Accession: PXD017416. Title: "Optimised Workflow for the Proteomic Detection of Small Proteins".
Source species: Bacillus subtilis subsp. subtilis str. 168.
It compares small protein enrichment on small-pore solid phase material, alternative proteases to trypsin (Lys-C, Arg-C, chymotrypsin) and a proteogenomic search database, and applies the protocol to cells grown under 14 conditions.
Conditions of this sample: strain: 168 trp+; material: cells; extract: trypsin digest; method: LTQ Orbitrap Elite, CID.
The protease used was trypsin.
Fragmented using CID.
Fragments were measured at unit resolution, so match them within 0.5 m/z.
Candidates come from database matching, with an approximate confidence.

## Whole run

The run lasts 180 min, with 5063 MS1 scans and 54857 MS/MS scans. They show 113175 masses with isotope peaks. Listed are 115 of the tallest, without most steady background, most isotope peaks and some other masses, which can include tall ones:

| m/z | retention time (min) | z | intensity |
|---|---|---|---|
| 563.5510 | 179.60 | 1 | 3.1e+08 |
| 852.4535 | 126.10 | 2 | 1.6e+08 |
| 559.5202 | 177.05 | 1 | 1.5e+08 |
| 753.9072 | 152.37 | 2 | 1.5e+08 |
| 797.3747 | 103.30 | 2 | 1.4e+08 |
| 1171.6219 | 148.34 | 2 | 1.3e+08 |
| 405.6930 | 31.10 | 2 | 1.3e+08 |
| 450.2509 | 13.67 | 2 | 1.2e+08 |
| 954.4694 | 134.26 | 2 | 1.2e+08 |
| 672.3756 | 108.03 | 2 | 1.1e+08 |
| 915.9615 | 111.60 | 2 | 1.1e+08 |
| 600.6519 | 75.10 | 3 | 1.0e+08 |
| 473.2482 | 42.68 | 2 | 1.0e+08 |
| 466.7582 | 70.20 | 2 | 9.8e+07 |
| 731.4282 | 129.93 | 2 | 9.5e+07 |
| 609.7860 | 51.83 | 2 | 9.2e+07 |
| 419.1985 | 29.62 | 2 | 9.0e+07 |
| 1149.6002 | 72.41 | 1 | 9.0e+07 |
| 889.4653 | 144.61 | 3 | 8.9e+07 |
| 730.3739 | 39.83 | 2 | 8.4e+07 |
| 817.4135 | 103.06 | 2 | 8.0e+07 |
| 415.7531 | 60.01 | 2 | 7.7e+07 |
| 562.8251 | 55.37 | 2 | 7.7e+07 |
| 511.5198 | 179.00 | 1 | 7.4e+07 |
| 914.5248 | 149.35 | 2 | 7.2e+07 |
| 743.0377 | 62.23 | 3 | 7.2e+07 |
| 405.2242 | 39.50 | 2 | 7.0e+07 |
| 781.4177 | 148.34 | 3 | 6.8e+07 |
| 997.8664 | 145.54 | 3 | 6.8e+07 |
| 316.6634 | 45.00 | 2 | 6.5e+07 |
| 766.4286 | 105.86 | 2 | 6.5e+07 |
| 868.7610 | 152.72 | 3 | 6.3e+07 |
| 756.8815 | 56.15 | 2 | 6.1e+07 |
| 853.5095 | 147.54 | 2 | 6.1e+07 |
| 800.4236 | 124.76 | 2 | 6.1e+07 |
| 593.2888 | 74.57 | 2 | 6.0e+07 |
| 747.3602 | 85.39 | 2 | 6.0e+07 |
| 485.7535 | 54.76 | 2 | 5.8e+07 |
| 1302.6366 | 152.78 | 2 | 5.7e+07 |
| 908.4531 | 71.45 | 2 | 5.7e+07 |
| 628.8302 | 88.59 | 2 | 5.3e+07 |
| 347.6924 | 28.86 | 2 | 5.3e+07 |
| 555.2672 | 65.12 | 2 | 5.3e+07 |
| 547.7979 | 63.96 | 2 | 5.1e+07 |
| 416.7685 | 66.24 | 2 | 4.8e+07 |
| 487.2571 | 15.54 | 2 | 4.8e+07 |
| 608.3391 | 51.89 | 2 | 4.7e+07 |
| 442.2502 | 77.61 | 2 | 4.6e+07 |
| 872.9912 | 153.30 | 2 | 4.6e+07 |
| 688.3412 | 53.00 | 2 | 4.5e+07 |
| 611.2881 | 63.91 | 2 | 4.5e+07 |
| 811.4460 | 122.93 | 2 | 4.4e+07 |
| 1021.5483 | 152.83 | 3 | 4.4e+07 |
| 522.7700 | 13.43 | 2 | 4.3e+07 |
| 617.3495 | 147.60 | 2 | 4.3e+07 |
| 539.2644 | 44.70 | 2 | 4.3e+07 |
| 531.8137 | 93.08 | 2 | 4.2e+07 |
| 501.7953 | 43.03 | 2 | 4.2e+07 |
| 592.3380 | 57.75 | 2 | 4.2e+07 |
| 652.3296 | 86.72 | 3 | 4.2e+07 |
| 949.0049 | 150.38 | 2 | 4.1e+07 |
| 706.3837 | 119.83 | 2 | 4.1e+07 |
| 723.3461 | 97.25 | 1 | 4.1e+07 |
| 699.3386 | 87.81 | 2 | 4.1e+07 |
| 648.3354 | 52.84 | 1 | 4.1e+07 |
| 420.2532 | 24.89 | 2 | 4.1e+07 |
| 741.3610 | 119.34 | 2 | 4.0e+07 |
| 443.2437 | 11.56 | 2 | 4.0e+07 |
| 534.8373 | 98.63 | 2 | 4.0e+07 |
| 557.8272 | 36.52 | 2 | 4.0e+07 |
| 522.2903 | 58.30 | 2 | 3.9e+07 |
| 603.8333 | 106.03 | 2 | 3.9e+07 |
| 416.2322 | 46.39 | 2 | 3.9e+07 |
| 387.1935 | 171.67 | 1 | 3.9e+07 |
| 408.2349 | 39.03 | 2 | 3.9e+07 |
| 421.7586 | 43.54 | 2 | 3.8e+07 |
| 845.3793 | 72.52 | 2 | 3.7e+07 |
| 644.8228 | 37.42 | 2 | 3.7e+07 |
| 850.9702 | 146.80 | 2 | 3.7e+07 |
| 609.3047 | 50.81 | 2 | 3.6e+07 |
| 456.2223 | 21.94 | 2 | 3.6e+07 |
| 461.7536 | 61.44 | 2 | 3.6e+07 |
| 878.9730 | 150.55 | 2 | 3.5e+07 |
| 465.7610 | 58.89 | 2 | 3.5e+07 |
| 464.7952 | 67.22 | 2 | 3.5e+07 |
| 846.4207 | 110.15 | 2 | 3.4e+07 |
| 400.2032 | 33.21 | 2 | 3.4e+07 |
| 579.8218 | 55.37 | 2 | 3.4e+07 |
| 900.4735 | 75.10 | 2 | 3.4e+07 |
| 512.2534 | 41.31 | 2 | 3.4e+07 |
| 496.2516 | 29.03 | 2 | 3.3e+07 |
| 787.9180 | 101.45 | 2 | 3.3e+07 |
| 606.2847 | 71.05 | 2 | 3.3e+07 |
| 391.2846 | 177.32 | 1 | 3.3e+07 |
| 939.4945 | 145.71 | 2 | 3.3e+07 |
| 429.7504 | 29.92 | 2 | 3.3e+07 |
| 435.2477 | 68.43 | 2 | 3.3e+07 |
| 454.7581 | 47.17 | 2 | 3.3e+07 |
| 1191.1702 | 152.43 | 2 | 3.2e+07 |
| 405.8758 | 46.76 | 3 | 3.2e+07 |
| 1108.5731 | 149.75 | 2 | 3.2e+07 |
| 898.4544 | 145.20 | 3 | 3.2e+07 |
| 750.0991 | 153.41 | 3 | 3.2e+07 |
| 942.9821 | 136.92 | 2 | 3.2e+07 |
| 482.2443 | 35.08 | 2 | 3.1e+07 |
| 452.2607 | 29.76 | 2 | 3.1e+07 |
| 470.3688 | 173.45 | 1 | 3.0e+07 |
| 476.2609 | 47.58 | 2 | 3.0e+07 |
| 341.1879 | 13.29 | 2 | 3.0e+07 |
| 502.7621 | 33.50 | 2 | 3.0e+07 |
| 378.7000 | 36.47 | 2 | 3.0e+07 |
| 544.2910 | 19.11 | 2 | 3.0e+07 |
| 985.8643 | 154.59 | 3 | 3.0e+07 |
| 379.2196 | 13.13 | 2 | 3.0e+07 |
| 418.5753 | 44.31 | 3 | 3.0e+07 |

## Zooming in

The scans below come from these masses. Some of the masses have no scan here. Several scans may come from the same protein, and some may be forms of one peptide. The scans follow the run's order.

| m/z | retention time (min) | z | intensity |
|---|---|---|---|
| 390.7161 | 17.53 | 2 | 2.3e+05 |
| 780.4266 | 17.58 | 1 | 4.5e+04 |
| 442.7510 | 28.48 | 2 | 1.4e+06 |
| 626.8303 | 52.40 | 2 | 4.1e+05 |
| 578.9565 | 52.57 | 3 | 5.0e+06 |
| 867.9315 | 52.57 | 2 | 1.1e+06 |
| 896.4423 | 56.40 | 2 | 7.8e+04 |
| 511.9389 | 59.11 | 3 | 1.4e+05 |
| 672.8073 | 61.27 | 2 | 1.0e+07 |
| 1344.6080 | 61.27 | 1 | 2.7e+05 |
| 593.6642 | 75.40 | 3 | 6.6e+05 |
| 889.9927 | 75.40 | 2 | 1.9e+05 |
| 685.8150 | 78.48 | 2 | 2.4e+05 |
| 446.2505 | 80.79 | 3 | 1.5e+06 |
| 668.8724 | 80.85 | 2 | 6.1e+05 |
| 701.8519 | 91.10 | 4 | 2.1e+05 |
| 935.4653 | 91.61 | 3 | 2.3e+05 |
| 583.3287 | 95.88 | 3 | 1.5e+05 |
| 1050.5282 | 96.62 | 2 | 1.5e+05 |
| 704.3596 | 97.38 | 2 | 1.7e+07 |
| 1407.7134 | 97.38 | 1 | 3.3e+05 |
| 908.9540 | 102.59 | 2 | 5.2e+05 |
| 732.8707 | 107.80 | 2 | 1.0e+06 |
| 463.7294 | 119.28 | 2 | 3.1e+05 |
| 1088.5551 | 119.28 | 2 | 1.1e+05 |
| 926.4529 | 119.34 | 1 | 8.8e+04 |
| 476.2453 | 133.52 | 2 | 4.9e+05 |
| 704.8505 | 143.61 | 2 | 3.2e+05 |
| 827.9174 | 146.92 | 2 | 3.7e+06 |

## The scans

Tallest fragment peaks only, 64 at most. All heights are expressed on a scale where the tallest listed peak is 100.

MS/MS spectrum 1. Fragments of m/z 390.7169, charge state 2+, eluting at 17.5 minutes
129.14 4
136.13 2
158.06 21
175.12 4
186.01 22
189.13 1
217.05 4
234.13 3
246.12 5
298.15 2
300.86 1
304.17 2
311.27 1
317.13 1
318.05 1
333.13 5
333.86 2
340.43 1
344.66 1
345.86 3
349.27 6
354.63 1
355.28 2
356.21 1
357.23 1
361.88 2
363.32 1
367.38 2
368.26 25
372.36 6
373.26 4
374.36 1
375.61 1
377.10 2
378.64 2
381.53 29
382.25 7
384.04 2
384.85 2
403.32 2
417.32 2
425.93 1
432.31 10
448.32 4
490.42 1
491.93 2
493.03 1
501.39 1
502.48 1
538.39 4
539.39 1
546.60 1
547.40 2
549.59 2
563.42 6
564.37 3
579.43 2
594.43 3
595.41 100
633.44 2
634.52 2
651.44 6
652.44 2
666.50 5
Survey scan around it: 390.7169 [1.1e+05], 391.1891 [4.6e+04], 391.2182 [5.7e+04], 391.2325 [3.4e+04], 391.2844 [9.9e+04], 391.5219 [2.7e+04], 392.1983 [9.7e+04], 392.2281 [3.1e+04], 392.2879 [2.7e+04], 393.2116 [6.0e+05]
Candidates:
1. [Carbamidomethyl]-GAYVVSK, probability 0.85
Fragment matches: 595.41 is y5, 381.53 is precursor-H2O++, 186.01 is b2, 158.06 is a2, 432.31 is y4, 349.27 is b3, 333.13 is y3, 666.50 is y6, 129.14 is y1-H2O, 448.32 is b4, 234.13 is y2, 547.40 is b5

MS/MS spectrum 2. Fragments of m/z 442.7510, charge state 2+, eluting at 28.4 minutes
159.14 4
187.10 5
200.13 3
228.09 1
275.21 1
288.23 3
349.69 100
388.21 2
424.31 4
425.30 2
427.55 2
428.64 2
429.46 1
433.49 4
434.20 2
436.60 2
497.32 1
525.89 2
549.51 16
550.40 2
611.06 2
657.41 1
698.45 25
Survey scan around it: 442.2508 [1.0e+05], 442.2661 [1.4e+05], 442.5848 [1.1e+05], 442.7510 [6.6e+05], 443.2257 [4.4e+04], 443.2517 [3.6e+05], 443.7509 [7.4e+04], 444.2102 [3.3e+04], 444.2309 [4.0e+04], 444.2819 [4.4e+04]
Candidates:
1. SVPNVVNR, probability 0.50
Fragment matches: 349.69 is y6++, 698.45 is y6, 187.10 is b2, 159.14 is a2

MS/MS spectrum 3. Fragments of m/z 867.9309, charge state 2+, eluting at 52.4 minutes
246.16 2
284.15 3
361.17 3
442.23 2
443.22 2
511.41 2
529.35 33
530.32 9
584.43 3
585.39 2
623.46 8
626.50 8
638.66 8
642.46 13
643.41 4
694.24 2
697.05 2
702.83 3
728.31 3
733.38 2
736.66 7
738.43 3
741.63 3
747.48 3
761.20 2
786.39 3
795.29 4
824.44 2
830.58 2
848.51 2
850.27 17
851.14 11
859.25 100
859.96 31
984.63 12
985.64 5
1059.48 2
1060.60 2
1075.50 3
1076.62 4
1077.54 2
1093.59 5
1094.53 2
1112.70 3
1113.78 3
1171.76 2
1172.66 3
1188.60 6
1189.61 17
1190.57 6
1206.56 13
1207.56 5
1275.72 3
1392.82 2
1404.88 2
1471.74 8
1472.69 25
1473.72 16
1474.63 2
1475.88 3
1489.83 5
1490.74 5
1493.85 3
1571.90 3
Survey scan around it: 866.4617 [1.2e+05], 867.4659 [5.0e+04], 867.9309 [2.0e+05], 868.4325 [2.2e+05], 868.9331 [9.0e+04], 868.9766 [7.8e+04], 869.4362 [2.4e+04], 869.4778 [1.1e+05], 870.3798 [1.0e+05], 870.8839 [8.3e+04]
Candidates:
1. QSDEYKNEVLPADVK, probability 0.99
Fragment matches: 859.25 is precursor-H2O++, 529.35 is y5, 1472.69 is b13-NH3, 1189.61 is b10-NH3, 1473.72 is b13-NH3 isotope, 642.46 is y6, 1206.56 is b10, 984.63 is y9, 530.32 is y5 isotope, 1471.74 is b13-H2O, 623.46 is b5, 638.66 is y11++, 1188.60 is b10-H2O, 1190.57 is b10-NH3 isotope, 1490.74 is b13 isotope, 1489.83 is b13, 1207.56 is b10 isotope, 1093.59 is b9, 985.64 is y9 isotope, 643.41 is y6 isotope, 1076.62 is b9-NH3, 1571.90 is b14-NH3, 361.17 is y3, 1075.50 is b9-H2O, 1112.70 is y10, 741.63 is y7, 1077.54 is b9-NH3 isotope, 1404.88 is y12, 1094.53 is b9 isotope, 246.16 is y2, 442.23 is b4-H2O, 511.41 is y5-H2O, 733.38 is b6-H2O

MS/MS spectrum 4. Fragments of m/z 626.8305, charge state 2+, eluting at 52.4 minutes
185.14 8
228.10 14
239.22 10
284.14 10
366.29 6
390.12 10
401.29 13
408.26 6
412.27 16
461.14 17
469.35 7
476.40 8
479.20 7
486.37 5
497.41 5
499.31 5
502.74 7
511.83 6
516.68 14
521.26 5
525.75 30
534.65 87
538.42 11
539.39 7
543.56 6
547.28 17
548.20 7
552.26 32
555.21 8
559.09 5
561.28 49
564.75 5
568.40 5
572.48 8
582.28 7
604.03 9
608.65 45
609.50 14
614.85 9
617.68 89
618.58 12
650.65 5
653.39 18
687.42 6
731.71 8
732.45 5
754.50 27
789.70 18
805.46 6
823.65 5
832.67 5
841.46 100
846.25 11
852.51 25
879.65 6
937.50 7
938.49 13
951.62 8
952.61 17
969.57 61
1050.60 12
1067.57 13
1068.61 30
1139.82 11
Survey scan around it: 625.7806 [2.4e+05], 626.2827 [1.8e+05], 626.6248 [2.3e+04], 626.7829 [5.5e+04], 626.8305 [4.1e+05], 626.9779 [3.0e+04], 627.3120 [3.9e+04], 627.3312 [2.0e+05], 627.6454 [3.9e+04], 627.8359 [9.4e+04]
Candidates:
1. LAVQSTDHPTAL, probability 0.99
Fragment matches: 841.46 is y8, 617.68 is precursor-H2O++, 534.65 is y10++, 969.57 is y9, 561.28 is b11++ or y11-H2O++, 1068.61 is y10, 754.50 is y7, 852.51 is b8, 653.39 is y6, 412.27 is b4, 401.29 is y4, 1050.60 is b10, 538.42 is y5, 1139.82 is y11, 284.14 is b3, 951.62 is y9-H2O, 687.42 is a7, 499.31 is b5

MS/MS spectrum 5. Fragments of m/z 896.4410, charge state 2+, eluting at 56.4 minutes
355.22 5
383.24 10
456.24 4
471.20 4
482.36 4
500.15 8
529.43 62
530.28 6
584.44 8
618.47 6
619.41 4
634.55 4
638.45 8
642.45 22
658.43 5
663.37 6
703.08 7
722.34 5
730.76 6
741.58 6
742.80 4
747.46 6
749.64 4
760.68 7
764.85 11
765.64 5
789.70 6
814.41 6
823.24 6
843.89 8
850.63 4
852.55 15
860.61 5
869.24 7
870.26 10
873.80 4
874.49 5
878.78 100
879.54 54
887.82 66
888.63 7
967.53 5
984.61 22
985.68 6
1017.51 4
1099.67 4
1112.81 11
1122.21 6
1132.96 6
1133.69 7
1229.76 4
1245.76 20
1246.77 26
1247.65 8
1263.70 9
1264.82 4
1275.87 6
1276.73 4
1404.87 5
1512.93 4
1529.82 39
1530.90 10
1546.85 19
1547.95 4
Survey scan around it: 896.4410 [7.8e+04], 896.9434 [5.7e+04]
Against scan 3, this peptide measures about 57.02 Da heavier. Shared peaks include scan 3's y5, y6, y7, y9, y10, y11++ and y12. Moved by the same mass: that scan's b10 to 1263.70, b13 to 1546.85.
Candidates:
1. [Carbamidomethyl]-QSDEYKNEVLPADVK, probability 0.60
Fragment matches: 887.82 is precursor-H2O++, 529.43 is y5, 1529.82 is b13-NH3, 1246.77 is b10-NH3, 642.45 is y6, 984.61 is y9, 1245.76 is b10-H2O, 1546.85 is b13, 852.55 is y8-H2O, 1112.81 is y10, 1530.90 is b13-NH3 isotope, 1263.70 is b10, 638.45 is y11++, 1247.65 is b10-NH3 isotope, 703.08 is y12++, 1133.69 is b9-NH3, 760.68 is y13++, 741.58 is y7, 1275.87 is y11, 663.37 is b5-NH3, 530.28 is y5 isotope, 985.68 is y9 isotope, 1404.87 is y12, 967.53 is y9-NH3, 1547.95 is b13 isotope, 1276.73 is y11 isotope, 1264.82 is b10 isotope

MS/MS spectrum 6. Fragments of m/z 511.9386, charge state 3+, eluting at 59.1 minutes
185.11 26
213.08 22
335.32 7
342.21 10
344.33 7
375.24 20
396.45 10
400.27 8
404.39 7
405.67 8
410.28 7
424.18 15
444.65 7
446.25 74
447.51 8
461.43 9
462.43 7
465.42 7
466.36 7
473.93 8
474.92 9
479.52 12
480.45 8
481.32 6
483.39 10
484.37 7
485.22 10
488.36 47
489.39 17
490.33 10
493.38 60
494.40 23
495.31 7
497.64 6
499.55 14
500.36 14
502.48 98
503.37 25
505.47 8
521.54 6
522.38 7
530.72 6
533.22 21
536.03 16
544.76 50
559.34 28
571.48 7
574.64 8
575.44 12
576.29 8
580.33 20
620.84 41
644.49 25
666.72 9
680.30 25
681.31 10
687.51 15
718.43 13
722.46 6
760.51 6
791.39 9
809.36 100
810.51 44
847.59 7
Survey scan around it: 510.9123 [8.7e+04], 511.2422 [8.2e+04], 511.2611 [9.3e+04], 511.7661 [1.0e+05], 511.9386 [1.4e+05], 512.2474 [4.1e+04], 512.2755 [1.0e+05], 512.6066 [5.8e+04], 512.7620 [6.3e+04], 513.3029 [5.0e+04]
Candidates:
1. GPTHEPVEQLASLR, probability 0.99
Fragment matches: 446.25 is y4, 493.38 is y13+++, 544.76 is b10++, 488.36 is b9++, 559.34 is y5, 680.30 is b13++, 375.24 is y3, 580.33 is b11++, 687.51 is y6, 424.18 is b8++, 718.43 is b7, 344.33 is y6++, 522.38 is b5

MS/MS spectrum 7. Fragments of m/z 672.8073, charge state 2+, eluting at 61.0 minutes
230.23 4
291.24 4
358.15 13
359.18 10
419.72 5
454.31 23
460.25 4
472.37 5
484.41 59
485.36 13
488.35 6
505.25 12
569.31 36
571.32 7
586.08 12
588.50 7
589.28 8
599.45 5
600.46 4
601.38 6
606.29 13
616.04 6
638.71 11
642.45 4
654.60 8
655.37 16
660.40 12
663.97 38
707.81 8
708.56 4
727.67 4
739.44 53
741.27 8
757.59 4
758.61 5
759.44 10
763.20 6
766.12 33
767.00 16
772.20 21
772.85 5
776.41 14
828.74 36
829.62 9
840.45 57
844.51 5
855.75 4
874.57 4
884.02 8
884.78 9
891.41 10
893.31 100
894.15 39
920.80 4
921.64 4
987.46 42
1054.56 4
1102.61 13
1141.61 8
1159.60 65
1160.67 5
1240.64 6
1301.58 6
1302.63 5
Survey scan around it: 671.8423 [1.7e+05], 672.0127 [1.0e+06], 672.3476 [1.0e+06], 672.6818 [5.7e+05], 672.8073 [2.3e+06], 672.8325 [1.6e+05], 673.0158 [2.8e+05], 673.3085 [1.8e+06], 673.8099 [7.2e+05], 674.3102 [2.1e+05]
Candidates:
1. NAGDFTAVDYSGK, probability 0.99
Fragment matches: 1159.60 is y11, 840.45 is y8, 739.44 is y7, 987.46 is y9, 663.97 is precursor-H2O++, 569.31 is y5, 454.31 is y4, 776.41 is b8, 358.15 is b4, 606.29 is b6, 1102.61 is y10, 505.25 is b5, 660.40 is b7-NH3, 759.44 is b8-NH3, 891.41 is b9, 589.28 is b6-NH3, 616.04 is y12++, 488.35 is b5-NH3, 1160.67 is y11 isotope, 291.24 is y3, 1054.56 is b10

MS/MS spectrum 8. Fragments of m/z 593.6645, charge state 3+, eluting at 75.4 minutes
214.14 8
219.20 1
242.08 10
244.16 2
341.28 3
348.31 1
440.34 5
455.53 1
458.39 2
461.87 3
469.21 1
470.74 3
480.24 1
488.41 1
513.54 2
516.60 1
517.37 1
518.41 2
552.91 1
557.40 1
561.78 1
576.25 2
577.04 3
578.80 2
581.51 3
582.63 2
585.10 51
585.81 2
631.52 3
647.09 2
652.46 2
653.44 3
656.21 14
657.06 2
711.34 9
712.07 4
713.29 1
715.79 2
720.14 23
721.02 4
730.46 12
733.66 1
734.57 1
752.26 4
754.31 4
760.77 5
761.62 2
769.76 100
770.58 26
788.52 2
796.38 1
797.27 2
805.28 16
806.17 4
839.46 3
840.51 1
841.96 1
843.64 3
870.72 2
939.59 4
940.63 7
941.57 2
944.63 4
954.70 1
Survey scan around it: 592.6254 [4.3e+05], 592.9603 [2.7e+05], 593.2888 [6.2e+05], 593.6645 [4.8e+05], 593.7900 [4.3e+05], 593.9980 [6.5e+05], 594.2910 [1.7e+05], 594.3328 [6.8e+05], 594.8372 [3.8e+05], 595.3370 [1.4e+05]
Candidates:
1. [Carbamidomethyl]-LAVQSTDHPTALVLTR, probability 0.85
Fragment matches: 769.76 is y14++, 720.14 is y13++, 805.28 is y15++, 656.21 is y12++, 242.08 is b2, 711.34 is y13-NH3++ or y13-H2O++, 214.14 is a2, 754.31 is b7-H2O, 341.28 is b3

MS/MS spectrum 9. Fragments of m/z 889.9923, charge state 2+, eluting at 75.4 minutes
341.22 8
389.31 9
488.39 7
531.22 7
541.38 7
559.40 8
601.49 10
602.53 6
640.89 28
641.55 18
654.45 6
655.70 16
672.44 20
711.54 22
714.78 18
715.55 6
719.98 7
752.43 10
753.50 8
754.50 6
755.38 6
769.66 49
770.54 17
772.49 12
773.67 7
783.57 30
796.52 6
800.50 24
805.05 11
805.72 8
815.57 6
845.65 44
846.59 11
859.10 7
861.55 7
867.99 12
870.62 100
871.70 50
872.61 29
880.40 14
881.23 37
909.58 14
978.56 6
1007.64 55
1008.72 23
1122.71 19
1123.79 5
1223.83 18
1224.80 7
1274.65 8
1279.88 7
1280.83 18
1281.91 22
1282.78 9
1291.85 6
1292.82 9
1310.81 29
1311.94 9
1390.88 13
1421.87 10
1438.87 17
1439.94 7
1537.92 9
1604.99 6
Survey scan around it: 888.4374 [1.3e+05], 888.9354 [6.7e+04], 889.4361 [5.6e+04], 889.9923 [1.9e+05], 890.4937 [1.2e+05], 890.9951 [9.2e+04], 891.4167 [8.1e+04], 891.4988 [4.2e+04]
The same neutral mass as scan 8, at another charge and at about the same time. The peaks in common include scan 8's b3, y13++, y14++ and y15++.
Candidates:
1. [Carbamidomethyl]-LAVQSTDHPTALVLTR, probability 0.90
Fragment matches: 870.62 is y8, 1007.64 is y9, 871.70 is y8 isotope, 769.66 is y14++, 881.23 is precursor-H2O++, 1310.81 is y12, 1008.72 is y9 isotope, 672.44 is y6, 1122.71 is y10, 1223.83 is y11, 1438.87 is y13, 909.58 is b8, 1390.88 is b13, 772.49 is b7, 805.05 is y15++, 1421.87 is y13-NH3, 601.49 is y5, 1537.92 is y14, 1292.82 is y12-H2O, 1311.94 is y12 isotope, 389.31 is y3, 1274.65 is b12-NH3, 341.22 is b3, 1439.94 is y13 isotope, 719.98 is y13++, 488.39 is y4, 1224.80 is y11 isotope, 755.38 is b7-NH3, 654.45 is y6-H2O, 1604.99 is b15, 1291.85 is b12, 978.56 is a9, 1123.79 is y10 isotope

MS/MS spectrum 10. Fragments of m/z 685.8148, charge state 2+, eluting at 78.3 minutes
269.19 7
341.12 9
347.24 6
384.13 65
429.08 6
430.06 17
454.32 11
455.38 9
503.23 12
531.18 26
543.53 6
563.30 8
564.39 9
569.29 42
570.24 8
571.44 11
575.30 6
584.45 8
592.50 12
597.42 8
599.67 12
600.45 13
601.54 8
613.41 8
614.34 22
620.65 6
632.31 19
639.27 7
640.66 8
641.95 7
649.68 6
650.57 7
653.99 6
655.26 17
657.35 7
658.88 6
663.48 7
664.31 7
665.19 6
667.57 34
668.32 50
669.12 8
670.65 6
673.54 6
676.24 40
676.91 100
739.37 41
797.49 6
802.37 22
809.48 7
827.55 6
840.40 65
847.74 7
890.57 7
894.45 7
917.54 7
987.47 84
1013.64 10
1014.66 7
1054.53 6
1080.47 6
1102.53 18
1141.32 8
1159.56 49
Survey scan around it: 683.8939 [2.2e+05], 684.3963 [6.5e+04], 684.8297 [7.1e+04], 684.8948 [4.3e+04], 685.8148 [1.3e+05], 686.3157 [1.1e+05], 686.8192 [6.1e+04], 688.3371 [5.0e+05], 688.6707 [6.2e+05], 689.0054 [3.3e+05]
Compared with scan 7, this peptide measures about 26.01 Da heavier. Recurring here: scan 7's y4, y5, y7, y8, y9, y10 and y11. Shifted by that mass: that scan's b4 to 384.13, b5 to 531.18, b6 to 632.31, b8 to 802.37, b9 to 917.54.
Candidates:
1. [Delta:H(2)C(2)]-NAGDFTAVDYSGK, probability 0.90
Fragment matches: 676.91 is precursor-H2O++, 987.47 is y9, 384.13 is b4, 840.40 is y8, 668.32 is y6, 1159.56 is y11, 569.29 is y5, 739.37 is y7, 531.18 is b5, 802.37 is b8, 614.34 is b6-H2O, 632.31 is b6, 1102.53 is y10, 503.23 is a5, 454.32 is y4, 571.44 is y11-H2O++, 669.12 is y6 isotope, 570.24 is y5 isotope, 917.54 is b9, 269.19 is b3, 1080.47 is b10

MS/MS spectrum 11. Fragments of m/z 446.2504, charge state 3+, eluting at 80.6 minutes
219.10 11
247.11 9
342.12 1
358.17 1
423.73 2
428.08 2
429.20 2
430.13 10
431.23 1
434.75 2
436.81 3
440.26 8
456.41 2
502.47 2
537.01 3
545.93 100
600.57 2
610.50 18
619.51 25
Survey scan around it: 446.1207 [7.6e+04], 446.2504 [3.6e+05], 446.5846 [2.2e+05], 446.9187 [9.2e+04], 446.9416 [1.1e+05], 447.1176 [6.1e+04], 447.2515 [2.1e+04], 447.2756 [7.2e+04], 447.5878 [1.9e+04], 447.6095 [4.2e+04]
Candidates:
1. VFSDYLRPAIR, probability 0.90
Fragment matches: 545.93 is y9++, 619.51 is y10++, 610.50 is y10-H2O++, 219.10 is a2, 247.11 is b2, 440.26 is precursor-H2O+++, 537.01 is y9-H2O++, 502.47 is y8++

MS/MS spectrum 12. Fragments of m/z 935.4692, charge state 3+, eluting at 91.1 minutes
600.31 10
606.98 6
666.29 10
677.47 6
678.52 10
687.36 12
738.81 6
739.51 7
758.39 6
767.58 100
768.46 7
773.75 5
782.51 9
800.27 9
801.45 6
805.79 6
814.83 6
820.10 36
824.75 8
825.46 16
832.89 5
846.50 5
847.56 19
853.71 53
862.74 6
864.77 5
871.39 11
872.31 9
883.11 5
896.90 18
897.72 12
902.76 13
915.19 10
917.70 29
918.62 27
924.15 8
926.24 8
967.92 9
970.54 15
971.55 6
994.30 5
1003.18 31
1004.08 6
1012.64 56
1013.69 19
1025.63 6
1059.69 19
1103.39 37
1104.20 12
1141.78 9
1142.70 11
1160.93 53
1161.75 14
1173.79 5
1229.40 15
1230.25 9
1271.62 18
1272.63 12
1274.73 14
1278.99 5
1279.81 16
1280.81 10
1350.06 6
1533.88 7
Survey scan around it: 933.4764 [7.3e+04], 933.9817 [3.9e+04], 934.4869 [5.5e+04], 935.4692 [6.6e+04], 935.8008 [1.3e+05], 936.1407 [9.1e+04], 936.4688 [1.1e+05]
Candidates:
1. VFTHDSIAVGEDGPTHEPVEQLASLR, probability 0.99
Fragment matches: 767.58 is y14++, 1012.64 is y9, 1160.93 is y22++, 853.71 is y24+++, 1103.39 is y21++, 820.10 is y23+++, 1003.18 is y19++, 1013.69 is y9 isotope, 1059.69 is y20++ or b20++, 1271.62 is b12, 896.90 is b17++, 1279.81 is y24++, 970.54 is b9, 1229.40 is y23++, 902.76 is y25+++, 687.36 is b6 or y6, 1272.63 is b12 isotope, 871.39 is b8, 600.31 is b5, 782.51 is b7-H2O, 967.92 is y18++, 1141.78 is y10, 1533.88 is y14, 738.81 is y13++, 971.55 is b9 isotope, 758.39 is y14-H2O++

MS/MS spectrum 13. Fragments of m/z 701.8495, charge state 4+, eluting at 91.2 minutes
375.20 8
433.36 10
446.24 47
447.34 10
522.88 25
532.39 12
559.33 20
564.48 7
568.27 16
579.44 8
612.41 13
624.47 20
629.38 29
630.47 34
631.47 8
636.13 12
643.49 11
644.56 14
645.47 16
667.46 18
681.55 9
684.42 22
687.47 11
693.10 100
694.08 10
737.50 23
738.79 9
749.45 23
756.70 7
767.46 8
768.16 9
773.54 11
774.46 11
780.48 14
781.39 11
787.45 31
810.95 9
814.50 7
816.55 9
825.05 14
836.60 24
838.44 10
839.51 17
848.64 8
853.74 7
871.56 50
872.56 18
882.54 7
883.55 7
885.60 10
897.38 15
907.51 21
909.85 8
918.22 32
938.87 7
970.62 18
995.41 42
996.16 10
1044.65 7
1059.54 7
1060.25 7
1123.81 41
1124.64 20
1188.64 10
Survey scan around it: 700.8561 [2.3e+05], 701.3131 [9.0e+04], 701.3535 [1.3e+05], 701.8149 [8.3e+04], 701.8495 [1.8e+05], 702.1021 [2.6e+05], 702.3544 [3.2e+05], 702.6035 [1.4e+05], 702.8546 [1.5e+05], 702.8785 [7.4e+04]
The same neutral mass as scan 12, in a different charge state and at about the same time. Recurring here: that scan's b8, b9, y13++ and y14++.
Candidates:
1. VFTHDSIAVGEDGPTHEPVEQLASLR, probability 0.99
Fragment matches: 871.56 is b8, 446.24 is y4, 995.41 is b19++, 1123.81 is b21++, 918.22 is y17++, 787.45 is b22+++, 559.33 is y5, 872.56 is b8 isotope, 970.62 is b9, 645.47 is y18+++, 825.05 is y15++, 687.47 is y6, 447.34 is y4 isotope, 738.79 is y13++, 816.55 is y7, 810.95 is b23+++, 375.20 is y3, 767.46 is y14++

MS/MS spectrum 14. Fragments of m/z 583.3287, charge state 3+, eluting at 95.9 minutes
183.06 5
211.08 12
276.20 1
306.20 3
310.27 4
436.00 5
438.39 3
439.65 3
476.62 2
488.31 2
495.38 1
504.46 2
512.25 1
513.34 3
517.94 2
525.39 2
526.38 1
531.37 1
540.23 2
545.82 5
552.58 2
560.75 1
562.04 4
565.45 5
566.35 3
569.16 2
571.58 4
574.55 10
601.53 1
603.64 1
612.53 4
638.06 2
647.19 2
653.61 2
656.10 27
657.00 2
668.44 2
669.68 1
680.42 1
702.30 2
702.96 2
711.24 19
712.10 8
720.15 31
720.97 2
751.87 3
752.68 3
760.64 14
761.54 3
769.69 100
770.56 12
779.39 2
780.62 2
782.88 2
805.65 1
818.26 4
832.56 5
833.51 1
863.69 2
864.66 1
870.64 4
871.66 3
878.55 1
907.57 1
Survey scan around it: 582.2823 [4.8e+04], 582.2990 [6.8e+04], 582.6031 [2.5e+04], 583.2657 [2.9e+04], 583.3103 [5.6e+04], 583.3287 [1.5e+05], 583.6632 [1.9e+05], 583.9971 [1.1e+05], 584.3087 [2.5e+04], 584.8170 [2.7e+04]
Compared with scan 9, the neutral mass is about 31.01 Da lighter. The peaks in common include that scan's y8, y13++ and y14++. Moved by the same mass: that scan's b3 to 310.27.
Candidates:
1. [Delta:H(2)C(2)]-LAVQSTDHPTALVLTR, probability 0.80
Fragment matches: 769.69 is y14++, 720.15 is y13++, 656.10 is y12++, 711.24 is y13-H2O++ or y13-NH3++, 760.64 is y14-H2O++, 211.08 is b2, 574.55 is b11++, 436.00 is y8++, 562.04 is y10++, 870.64 is y8, 612.53 is y11++, 310.27 is b3, 871.66 is y8 isotope, 438.39 is b4, 504.46 is y9++

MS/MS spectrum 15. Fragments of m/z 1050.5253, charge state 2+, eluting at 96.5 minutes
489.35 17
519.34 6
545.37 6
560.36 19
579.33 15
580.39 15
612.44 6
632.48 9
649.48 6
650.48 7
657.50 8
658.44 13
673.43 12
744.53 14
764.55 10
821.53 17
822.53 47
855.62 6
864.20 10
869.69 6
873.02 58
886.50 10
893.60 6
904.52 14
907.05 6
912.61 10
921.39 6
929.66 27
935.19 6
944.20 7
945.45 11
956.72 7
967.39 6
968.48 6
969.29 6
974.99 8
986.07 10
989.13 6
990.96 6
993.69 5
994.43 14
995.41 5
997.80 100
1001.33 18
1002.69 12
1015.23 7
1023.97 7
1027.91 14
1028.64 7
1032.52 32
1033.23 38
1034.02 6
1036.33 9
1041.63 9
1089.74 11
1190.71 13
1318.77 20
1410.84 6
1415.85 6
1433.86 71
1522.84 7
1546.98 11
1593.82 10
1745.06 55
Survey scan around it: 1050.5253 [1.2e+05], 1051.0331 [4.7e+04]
Candidates:
1. QNLPTIDQTSEEALAGVE[Carbamidomethyl]K, probability 0.65
Fragment matches: 1433.86 is y13, 873.02 is y16++, 1745.06 is y16, 929.66 is y17++, 1318.77 is y12, 560.36 is y5, 489.35 is y4, 744.53 is y7, 1190.71 is y11, 673.43 is y6, 1002.69 is y9, 1546.98 is y14, 1089.74 is y10, 864.20 is y16-H2O++, 764.55 is b7-H2O, 1593.82 is b15-H2O, 1041.63 is precursor-H2O++, 650.48 is b6-NH3, 1522.84 is b14-H2O, 545.37 is y10++, 1415.85 is y13-H2O, 855.62 is y8-H2O, 649.48 is b6-H2O, 1410.84 is b13-NH3, 893.60 is b8-NH3, 993.69 is b9-H2O

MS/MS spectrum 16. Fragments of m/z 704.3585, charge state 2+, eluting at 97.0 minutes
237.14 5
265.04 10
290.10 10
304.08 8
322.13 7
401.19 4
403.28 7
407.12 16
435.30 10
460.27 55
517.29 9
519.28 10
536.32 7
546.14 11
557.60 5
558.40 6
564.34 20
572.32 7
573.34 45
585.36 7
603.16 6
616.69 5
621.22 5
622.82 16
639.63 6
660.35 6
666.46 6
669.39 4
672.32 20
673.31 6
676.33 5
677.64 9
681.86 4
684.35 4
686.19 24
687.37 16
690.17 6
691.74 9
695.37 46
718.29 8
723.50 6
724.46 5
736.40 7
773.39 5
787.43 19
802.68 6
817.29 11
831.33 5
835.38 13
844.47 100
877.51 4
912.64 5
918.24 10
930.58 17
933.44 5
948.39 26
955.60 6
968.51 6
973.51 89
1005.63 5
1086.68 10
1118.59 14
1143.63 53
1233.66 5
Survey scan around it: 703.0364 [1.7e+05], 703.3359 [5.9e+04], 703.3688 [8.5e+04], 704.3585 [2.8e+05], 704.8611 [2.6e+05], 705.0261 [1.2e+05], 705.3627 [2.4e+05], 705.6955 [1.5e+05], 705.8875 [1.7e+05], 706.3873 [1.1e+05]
Candidates:
1. YTGLEGDVLGIDR, probability 0.99
Fragment matches: 844.47 is y8, 973.51 is y9, 460.27 is y4, 1143.63 is y11, 695.37 is precursor-H2O++, 573.34 is y5, 948.39 is b9, 564.34 is b5, 672.32 is y6, 787.43 is y7, 622.82 is y12++, 1118.59 is b11, 835.38 is b8, 546.14 is b5-H2O, 435.30 is b4, 265.04 is b2, 290.10 is y2, 1086.68 is y10, 304.08 is b3-H2O, 718.29 is b7-H2O, 536.32 is a5, 322.13 is b3, 736.40 is b7, 403.28 is y3, 572.32 is y11++, 673.31 is y6 isotope, 955.60 is y9-H2O, 1005.63 is b10, 237.14 is a2, 1233.66 is b12, 621.22 is b6

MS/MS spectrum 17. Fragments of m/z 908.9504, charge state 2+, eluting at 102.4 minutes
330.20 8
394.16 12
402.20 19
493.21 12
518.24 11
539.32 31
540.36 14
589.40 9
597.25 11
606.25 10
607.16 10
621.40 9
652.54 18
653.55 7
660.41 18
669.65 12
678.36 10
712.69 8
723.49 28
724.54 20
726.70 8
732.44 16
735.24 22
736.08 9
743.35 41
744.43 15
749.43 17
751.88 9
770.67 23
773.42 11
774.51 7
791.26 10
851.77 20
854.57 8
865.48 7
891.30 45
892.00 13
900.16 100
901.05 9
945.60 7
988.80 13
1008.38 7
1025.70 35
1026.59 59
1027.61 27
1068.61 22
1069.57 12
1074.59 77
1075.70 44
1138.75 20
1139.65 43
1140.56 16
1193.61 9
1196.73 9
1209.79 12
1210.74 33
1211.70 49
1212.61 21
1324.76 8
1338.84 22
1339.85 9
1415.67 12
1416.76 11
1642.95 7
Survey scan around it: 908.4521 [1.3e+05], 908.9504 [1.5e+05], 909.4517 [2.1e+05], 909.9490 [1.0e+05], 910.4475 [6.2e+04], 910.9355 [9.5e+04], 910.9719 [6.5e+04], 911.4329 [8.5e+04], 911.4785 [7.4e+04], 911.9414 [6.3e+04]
Candidates:
1. EFAMGAALN[Deamidated]GMALHGGLR, probability 0.80
Fragment matches: 900.16 is precursor-H2O++, 1026.59 is y10, 1139.65 is y11, 1210.74 is y12, 539.32 is y5, 723.49 is y7, 1027.61 is y10 isotope, 1338.84 is y14, 402.20 is y4, 652.54 is y6, 660.41 is b7-H2O, 1140.56 is y11 isotope, 540.36 is y5 isotope, 1415.67 is b14, 773.42 is b8-H2O, 1416.76 is b14 isotope, 518.24 is b5-H2O, 678.36 is b7, 589.40 is b6-H2O, 1339.85 is y14 isotope, 854.57 is y8, 330.20 is b3-H2O, 653.55 is y6 isotope, 1642.95 is b17, 945.60 is b10-H2O, 774.51 is b8-H2O isotope

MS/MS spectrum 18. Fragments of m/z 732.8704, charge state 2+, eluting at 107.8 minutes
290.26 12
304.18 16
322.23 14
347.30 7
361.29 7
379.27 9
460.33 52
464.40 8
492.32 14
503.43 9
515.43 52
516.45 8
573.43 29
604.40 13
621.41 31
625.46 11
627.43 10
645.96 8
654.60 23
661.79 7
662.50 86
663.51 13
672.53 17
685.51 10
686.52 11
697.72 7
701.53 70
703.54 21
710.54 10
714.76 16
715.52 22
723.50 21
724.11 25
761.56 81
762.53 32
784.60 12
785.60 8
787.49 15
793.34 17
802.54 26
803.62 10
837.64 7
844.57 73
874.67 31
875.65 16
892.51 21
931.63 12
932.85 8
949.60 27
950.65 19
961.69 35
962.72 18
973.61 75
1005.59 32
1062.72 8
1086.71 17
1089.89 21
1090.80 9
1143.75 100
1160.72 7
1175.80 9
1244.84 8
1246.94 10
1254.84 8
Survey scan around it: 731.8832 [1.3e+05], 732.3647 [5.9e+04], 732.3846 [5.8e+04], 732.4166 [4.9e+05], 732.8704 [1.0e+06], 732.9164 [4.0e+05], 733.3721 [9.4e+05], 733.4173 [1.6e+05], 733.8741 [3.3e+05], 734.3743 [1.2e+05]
Against scan 16, this peptide measures about 57.02 Da heavier. The peaks in common include scan 16's y4, y5, y6, y7, y8, y9, y10 and y11. Moved by the same mass: scan 16's b2 to 322.23, b3 to 379.27, b4 to 492.32, b5 to 621.41, b7 to 793.34.
Candidates:
1. [Carbamidomethyl]-YTGLEGDVLGIDR, probability 0.75
Fragment matches: 1143.75 is y11, 973.61 is y9, 844.57 is y8, 460.33 is y4, 1005.59 is b9, 621.41 is b5, 573.43 is y5, 724.11 is precursor-H2O++, 892.51 is b8, 793.34 is b7, 1086.71 is y10, 672.53 is y6, 304.18 is b2-H2O, 787.49 is y7, 492.32 is b4, 322.23 is b2, 290.26 is y2, 379.27 is b3, 1175.80 is b11, 1062.72 is b10, 464.40 is a4, 1244.84 is y12, 361.29 is b3-H2O

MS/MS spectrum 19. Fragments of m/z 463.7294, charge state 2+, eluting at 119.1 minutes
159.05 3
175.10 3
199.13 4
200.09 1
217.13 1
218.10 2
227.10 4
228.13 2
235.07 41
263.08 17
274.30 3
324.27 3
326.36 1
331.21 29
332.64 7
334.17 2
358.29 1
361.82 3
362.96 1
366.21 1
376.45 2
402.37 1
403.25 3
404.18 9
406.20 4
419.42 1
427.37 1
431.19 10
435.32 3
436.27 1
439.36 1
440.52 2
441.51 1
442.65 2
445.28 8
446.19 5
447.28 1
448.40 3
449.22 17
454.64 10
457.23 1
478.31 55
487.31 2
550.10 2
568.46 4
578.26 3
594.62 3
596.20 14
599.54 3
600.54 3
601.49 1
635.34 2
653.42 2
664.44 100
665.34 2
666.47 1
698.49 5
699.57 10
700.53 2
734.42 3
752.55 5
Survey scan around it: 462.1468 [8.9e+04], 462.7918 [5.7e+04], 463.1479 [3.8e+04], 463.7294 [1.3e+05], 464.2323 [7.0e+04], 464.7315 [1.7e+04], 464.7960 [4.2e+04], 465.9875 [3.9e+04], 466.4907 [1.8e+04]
Candidates:
1. N[Deamidated]FWFGVR, probability 0.99
Fragment matches: 664.44 is y5, 478.31 is y4, 235.07 is a2, 331.21 is y3, 449.22 is b3, 263.08 is b2, 596.20 is b4, 454.64 is precursor-H2O++, 431.19 is b3-H2O, 752.55 is b6, 406.20 is y6++, 274.30 is y2, 175.10 is y1, 159.05 is immonium W, 734.42 is b6-H2O, 578.26 is b4-H2O, 665.34 is y5 isotope

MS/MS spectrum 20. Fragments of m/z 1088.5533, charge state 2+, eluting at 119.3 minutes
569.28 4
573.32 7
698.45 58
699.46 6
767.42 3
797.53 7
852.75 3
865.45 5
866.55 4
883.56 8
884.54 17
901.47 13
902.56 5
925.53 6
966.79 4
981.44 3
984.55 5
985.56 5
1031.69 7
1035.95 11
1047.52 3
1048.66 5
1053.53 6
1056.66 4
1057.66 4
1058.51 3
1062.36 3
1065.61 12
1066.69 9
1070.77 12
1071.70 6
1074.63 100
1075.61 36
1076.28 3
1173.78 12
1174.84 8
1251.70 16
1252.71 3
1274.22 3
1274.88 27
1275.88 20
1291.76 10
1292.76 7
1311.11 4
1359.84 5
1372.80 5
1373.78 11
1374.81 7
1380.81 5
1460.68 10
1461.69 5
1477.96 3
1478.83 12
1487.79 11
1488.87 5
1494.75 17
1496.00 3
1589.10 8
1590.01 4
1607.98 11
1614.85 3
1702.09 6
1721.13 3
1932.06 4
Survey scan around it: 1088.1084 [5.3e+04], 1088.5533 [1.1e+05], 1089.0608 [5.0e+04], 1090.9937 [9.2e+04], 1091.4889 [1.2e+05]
Candidates:
1. APGETIINEYGFSVPNVVNR, probability 0.99
Fragment matches: 698.45 is y6, 884.54 is y8, 1494.75 is y13, 1251.70 is y11, 1478.83 is b14, 1607.98 is y14, 1460.68 is b14-H2O, 1031.69 is y9, 797.53 is y7, 925.53 is b9, 699.46 is y6 isotope, 1380.81 is y12, 569.28 is b6, 1252.71 is y11 isotope

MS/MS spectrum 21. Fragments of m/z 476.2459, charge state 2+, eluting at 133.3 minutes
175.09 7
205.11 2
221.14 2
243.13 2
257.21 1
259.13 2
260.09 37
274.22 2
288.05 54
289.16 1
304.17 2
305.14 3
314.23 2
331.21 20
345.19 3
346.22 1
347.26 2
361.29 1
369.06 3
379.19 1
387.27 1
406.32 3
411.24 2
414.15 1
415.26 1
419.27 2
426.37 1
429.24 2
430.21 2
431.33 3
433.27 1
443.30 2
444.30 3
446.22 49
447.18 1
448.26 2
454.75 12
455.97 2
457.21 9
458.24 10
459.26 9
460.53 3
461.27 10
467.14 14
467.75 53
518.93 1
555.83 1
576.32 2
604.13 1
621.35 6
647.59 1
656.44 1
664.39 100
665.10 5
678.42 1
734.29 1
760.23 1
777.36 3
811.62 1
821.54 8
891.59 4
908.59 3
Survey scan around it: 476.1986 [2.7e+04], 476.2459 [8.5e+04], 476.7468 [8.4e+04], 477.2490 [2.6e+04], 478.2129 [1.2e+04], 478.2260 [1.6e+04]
Compared with scan 19, the neutral mass is about 25.03 Da heavier. Shared peaks include that scan's y1, y2, y3, y5 and y6++. Moved by the same mass: scan 19's b2 to 288.05, b4 to 621.35, b6 to 777.36.
Candidates:
1. [Delta:H(2)C(2)]-NFWFGVR, probability 0.85
Fragment matches: 664.39 is y5, 288.05 is b2, 446.22 is a3, 260.09 is a2, 331.21 is y3, 467.14 is precursor-H2O++, 461.27 is y4-NH3, 457.21 is b3-NH3, 175.09 is y1, 621.35 is b4, 777.36 is b6, 406.32 is y6++, 274.22 is y2, 314.23 is y3-NH3

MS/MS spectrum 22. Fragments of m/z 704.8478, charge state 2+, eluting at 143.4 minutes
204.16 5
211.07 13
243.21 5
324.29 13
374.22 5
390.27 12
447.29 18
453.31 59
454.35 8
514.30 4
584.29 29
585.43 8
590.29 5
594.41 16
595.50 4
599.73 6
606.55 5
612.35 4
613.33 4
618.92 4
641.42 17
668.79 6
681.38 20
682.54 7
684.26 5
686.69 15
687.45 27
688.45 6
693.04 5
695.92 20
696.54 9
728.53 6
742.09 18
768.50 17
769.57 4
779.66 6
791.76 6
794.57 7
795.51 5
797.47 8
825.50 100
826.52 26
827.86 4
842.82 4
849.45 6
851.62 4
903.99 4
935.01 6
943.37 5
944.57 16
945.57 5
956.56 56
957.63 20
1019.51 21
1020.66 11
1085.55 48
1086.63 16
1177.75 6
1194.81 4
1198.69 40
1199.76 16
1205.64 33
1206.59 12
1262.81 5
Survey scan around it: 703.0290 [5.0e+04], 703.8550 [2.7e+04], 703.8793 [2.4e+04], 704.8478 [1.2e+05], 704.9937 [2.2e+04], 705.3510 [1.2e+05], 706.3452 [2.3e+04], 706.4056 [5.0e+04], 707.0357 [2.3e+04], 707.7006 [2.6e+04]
Candidates:
1. [Delta:H(2)C(2)]-LAIEMGSSFGWGK, probability 0.90
Fragment matches: 825.50 is y8, 453.31 is b4, 956.56 is y9, 1085.55 is y10, 1198.69 is y11, 1205.64 is b11, 584.29 is b5, 826.52 is y8 isotope, 1019.51 is b10, 957.63 is y9 isotope, 681.38 is y6, 695.92 is precursor-H2O++, 447.29 is y4, 768.50 is y7, 641.42 is b6, 1086.63 is y10 isotope, 594.41 is y5, 944.57 is b9-H2O, 1199.76 is y11 isotope, 211.07 is b2, 324.29 is b3, 1206.59 is b11 isotope, 390.27 is y3, 1020.66 is b10 isotope, 454.35 is b4 isotope, 797.47 is b8-H2O, 585.43 is b5 isotope, 682.54 is y6 isotope, 728.53 is b7, 945.57 is b9-H2O isotope, 204.16 is y2, 769.57 is y7 isotope, 595.50 is y5 isotope

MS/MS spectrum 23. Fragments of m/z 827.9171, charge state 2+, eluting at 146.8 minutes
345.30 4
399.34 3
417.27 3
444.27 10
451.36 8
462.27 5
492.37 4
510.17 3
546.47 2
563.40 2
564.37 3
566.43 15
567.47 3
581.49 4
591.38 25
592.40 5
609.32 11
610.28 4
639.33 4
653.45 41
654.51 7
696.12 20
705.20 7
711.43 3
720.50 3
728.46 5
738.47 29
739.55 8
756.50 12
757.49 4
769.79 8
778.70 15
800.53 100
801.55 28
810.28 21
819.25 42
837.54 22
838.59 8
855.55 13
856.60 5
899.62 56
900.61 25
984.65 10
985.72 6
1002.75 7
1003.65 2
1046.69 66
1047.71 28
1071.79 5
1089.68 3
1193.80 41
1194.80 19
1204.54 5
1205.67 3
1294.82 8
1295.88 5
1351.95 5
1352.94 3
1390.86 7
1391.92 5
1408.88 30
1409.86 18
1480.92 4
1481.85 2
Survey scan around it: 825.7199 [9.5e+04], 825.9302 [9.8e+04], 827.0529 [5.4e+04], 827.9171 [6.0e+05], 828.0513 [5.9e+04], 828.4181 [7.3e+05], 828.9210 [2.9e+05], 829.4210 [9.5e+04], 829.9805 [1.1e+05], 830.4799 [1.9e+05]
Candidates:
1. VFGGTFFVFSDYLR, probability 0.99
Fragment matches: 800.53 is y6, 1046.69 is y8, 899.62 is y7, 819.25 is precursor-H2O++, 653.45 is y5, 1193.80 is y9, 1408.88 is y12, 738.47 is b7-H2O, 801.55 is y6 isotope, 1047.71 is y8 isotope, 591.38 is b6-H2O, 900.61 is y7 isotope, 837.54 is b8-H2O, 696.12 is y12-H2O++, 1194.80 is y9 isotope, 1409.86 is y12 isotope, 778.70 is y13++, 566.43 is y4, 855.55 is b8, 756.50 is b7, 609.32 is b6, 984.65 is b9-H2O, 444.27 is b5-H2O, 838.59 is b8-H2O isotope, 1294.82 is y10, 451.36 is y3, 739.55 is b7-H2O isotope, 654.51 is y5 isotope, 1390.86 is y12-H2O, 705.20 is y12++, 1002.75 is b9, 985.72 is b9-H2O isotope, 462.27 is b5, 1204.54 is b11, 1071.79 is b10-H2O, 728.46 is a7, 1295.88 is y10 isotope, 1391.92 is y12-H2O isotope, 856.60 is b8 isotope, 581.49 is a6, 757.49 is b7 isotope, 610.28 is b6 isotope, 1480.92 is b13, 1089.68 is b10, 1205.67 is b11 isotope, 567.47 is y4 isotope, 1481.85 is b13 isotope, 1003.65 is b9 isotope

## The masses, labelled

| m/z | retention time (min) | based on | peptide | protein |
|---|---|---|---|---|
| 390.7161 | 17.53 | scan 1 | [Carbamidomethyl]-GAYVVSK | tkt |
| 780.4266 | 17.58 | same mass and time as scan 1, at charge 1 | [Carbamidomethyl]-GAYVVSK | tkt |
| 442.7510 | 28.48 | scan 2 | SVPNVVNR (uncertain) | tkt, if the peptide is right |
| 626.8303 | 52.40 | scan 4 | LAVQSTDHPTAL | tkt |
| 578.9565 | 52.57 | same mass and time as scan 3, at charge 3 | QSDEYKNEVLPADVK | tkt |
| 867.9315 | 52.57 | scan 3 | QSDEYKNEVLPADVK | tkt |
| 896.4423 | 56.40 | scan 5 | [Carbamidomethyl]-QSDEYKNEVLPADVK (uncertain) | tkt, if the peptide is right |
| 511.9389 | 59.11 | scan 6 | GPTHEPVEQLASLR | tkt |
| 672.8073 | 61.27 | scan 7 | NAGDFTAVDYSGK | tkt |
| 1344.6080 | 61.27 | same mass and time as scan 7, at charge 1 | NAGDFTAVDYSGK | tkt |
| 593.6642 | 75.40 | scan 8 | [Carbamidomethyl]-LAVQSTDHPTALVLTR | tkt |
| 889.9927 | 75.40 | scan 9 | [Carbamidomethyl]-LAVQSTDHPTALVLTR | tkt |
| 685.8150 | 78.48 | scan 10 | [Delta:H(2)C(2)]-NAGDFTAVDYSGK | tkt |
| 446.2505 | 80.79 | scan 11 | VFSDYLRPAIR | tkt |
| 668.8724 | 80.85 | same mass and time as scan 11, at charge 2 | VFSDYLRPAIR | tkt |
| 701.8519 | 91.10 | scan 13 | VFTHDSIAVGEDGPTHEPVEQLASLR | tkt |
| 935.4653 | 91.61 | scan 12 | VFTHDSIAVGEDGPTHEPVEQLASLR | tkt |
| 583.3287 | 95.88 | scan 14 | [Delta:H(2)C(2)]-LAVQSTDHPTALVLTR (uncertain) | tkt, if the peptide is right |
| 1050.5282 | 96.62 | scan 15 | QNLPTIDQTSEEALAGVE[Carbamidomethyl]K (uncertain) | tkt, if the peptide is right |
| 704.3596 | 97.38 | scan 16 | YTGLEGDVLGIDR | tkt |
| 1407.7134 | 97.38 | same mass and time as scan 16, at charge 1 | YTGLEGDVLGIDR | tkt |
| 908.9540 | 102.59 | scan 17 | EFAMGAALN[Deamidated]GMALHGGLR (uncertain) | tkt, if the peptide is right |
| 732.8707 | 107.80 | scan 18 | [Carbamidomethyl]-YTGLEGDVLGIDR (uncertain) | tkt, if the peptide is right |
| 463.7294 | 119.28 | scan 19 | N[Deamidated]FWFGVR | tkt |
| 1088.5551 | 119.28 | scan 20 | APGETIINEYGFSVPNVVNR | tkt |
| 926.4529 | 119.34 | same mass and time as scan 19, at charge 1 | N[Deamidated]FWFGVR | tkt |
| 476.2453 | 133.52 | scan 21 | [Delta:H(2)C(2)]-NFWFGVR | tkt |
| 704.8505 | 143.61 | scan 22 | [Delta:H(2)C(2)]-LAIEMGSSFGWGK | tkt |
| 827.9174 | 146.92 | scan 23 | VFGGTFFVFSDYLR | tkt |

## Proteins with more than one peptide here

- Scans 1, 3, 4, 6, 7, 8, 9, 10, 11, 12, 13, 16, 19, 20, 21, 22 and 23: 13 peptides of Transketolase (tkt, P45694). These scans cover residues 391-410, 429-446, 458-483, 505-520, 540-546, 594-608, 611-636 and 641-660 of its 667 residues. Scans 2, 5, 14, 15, 17 and 18 may belong here too.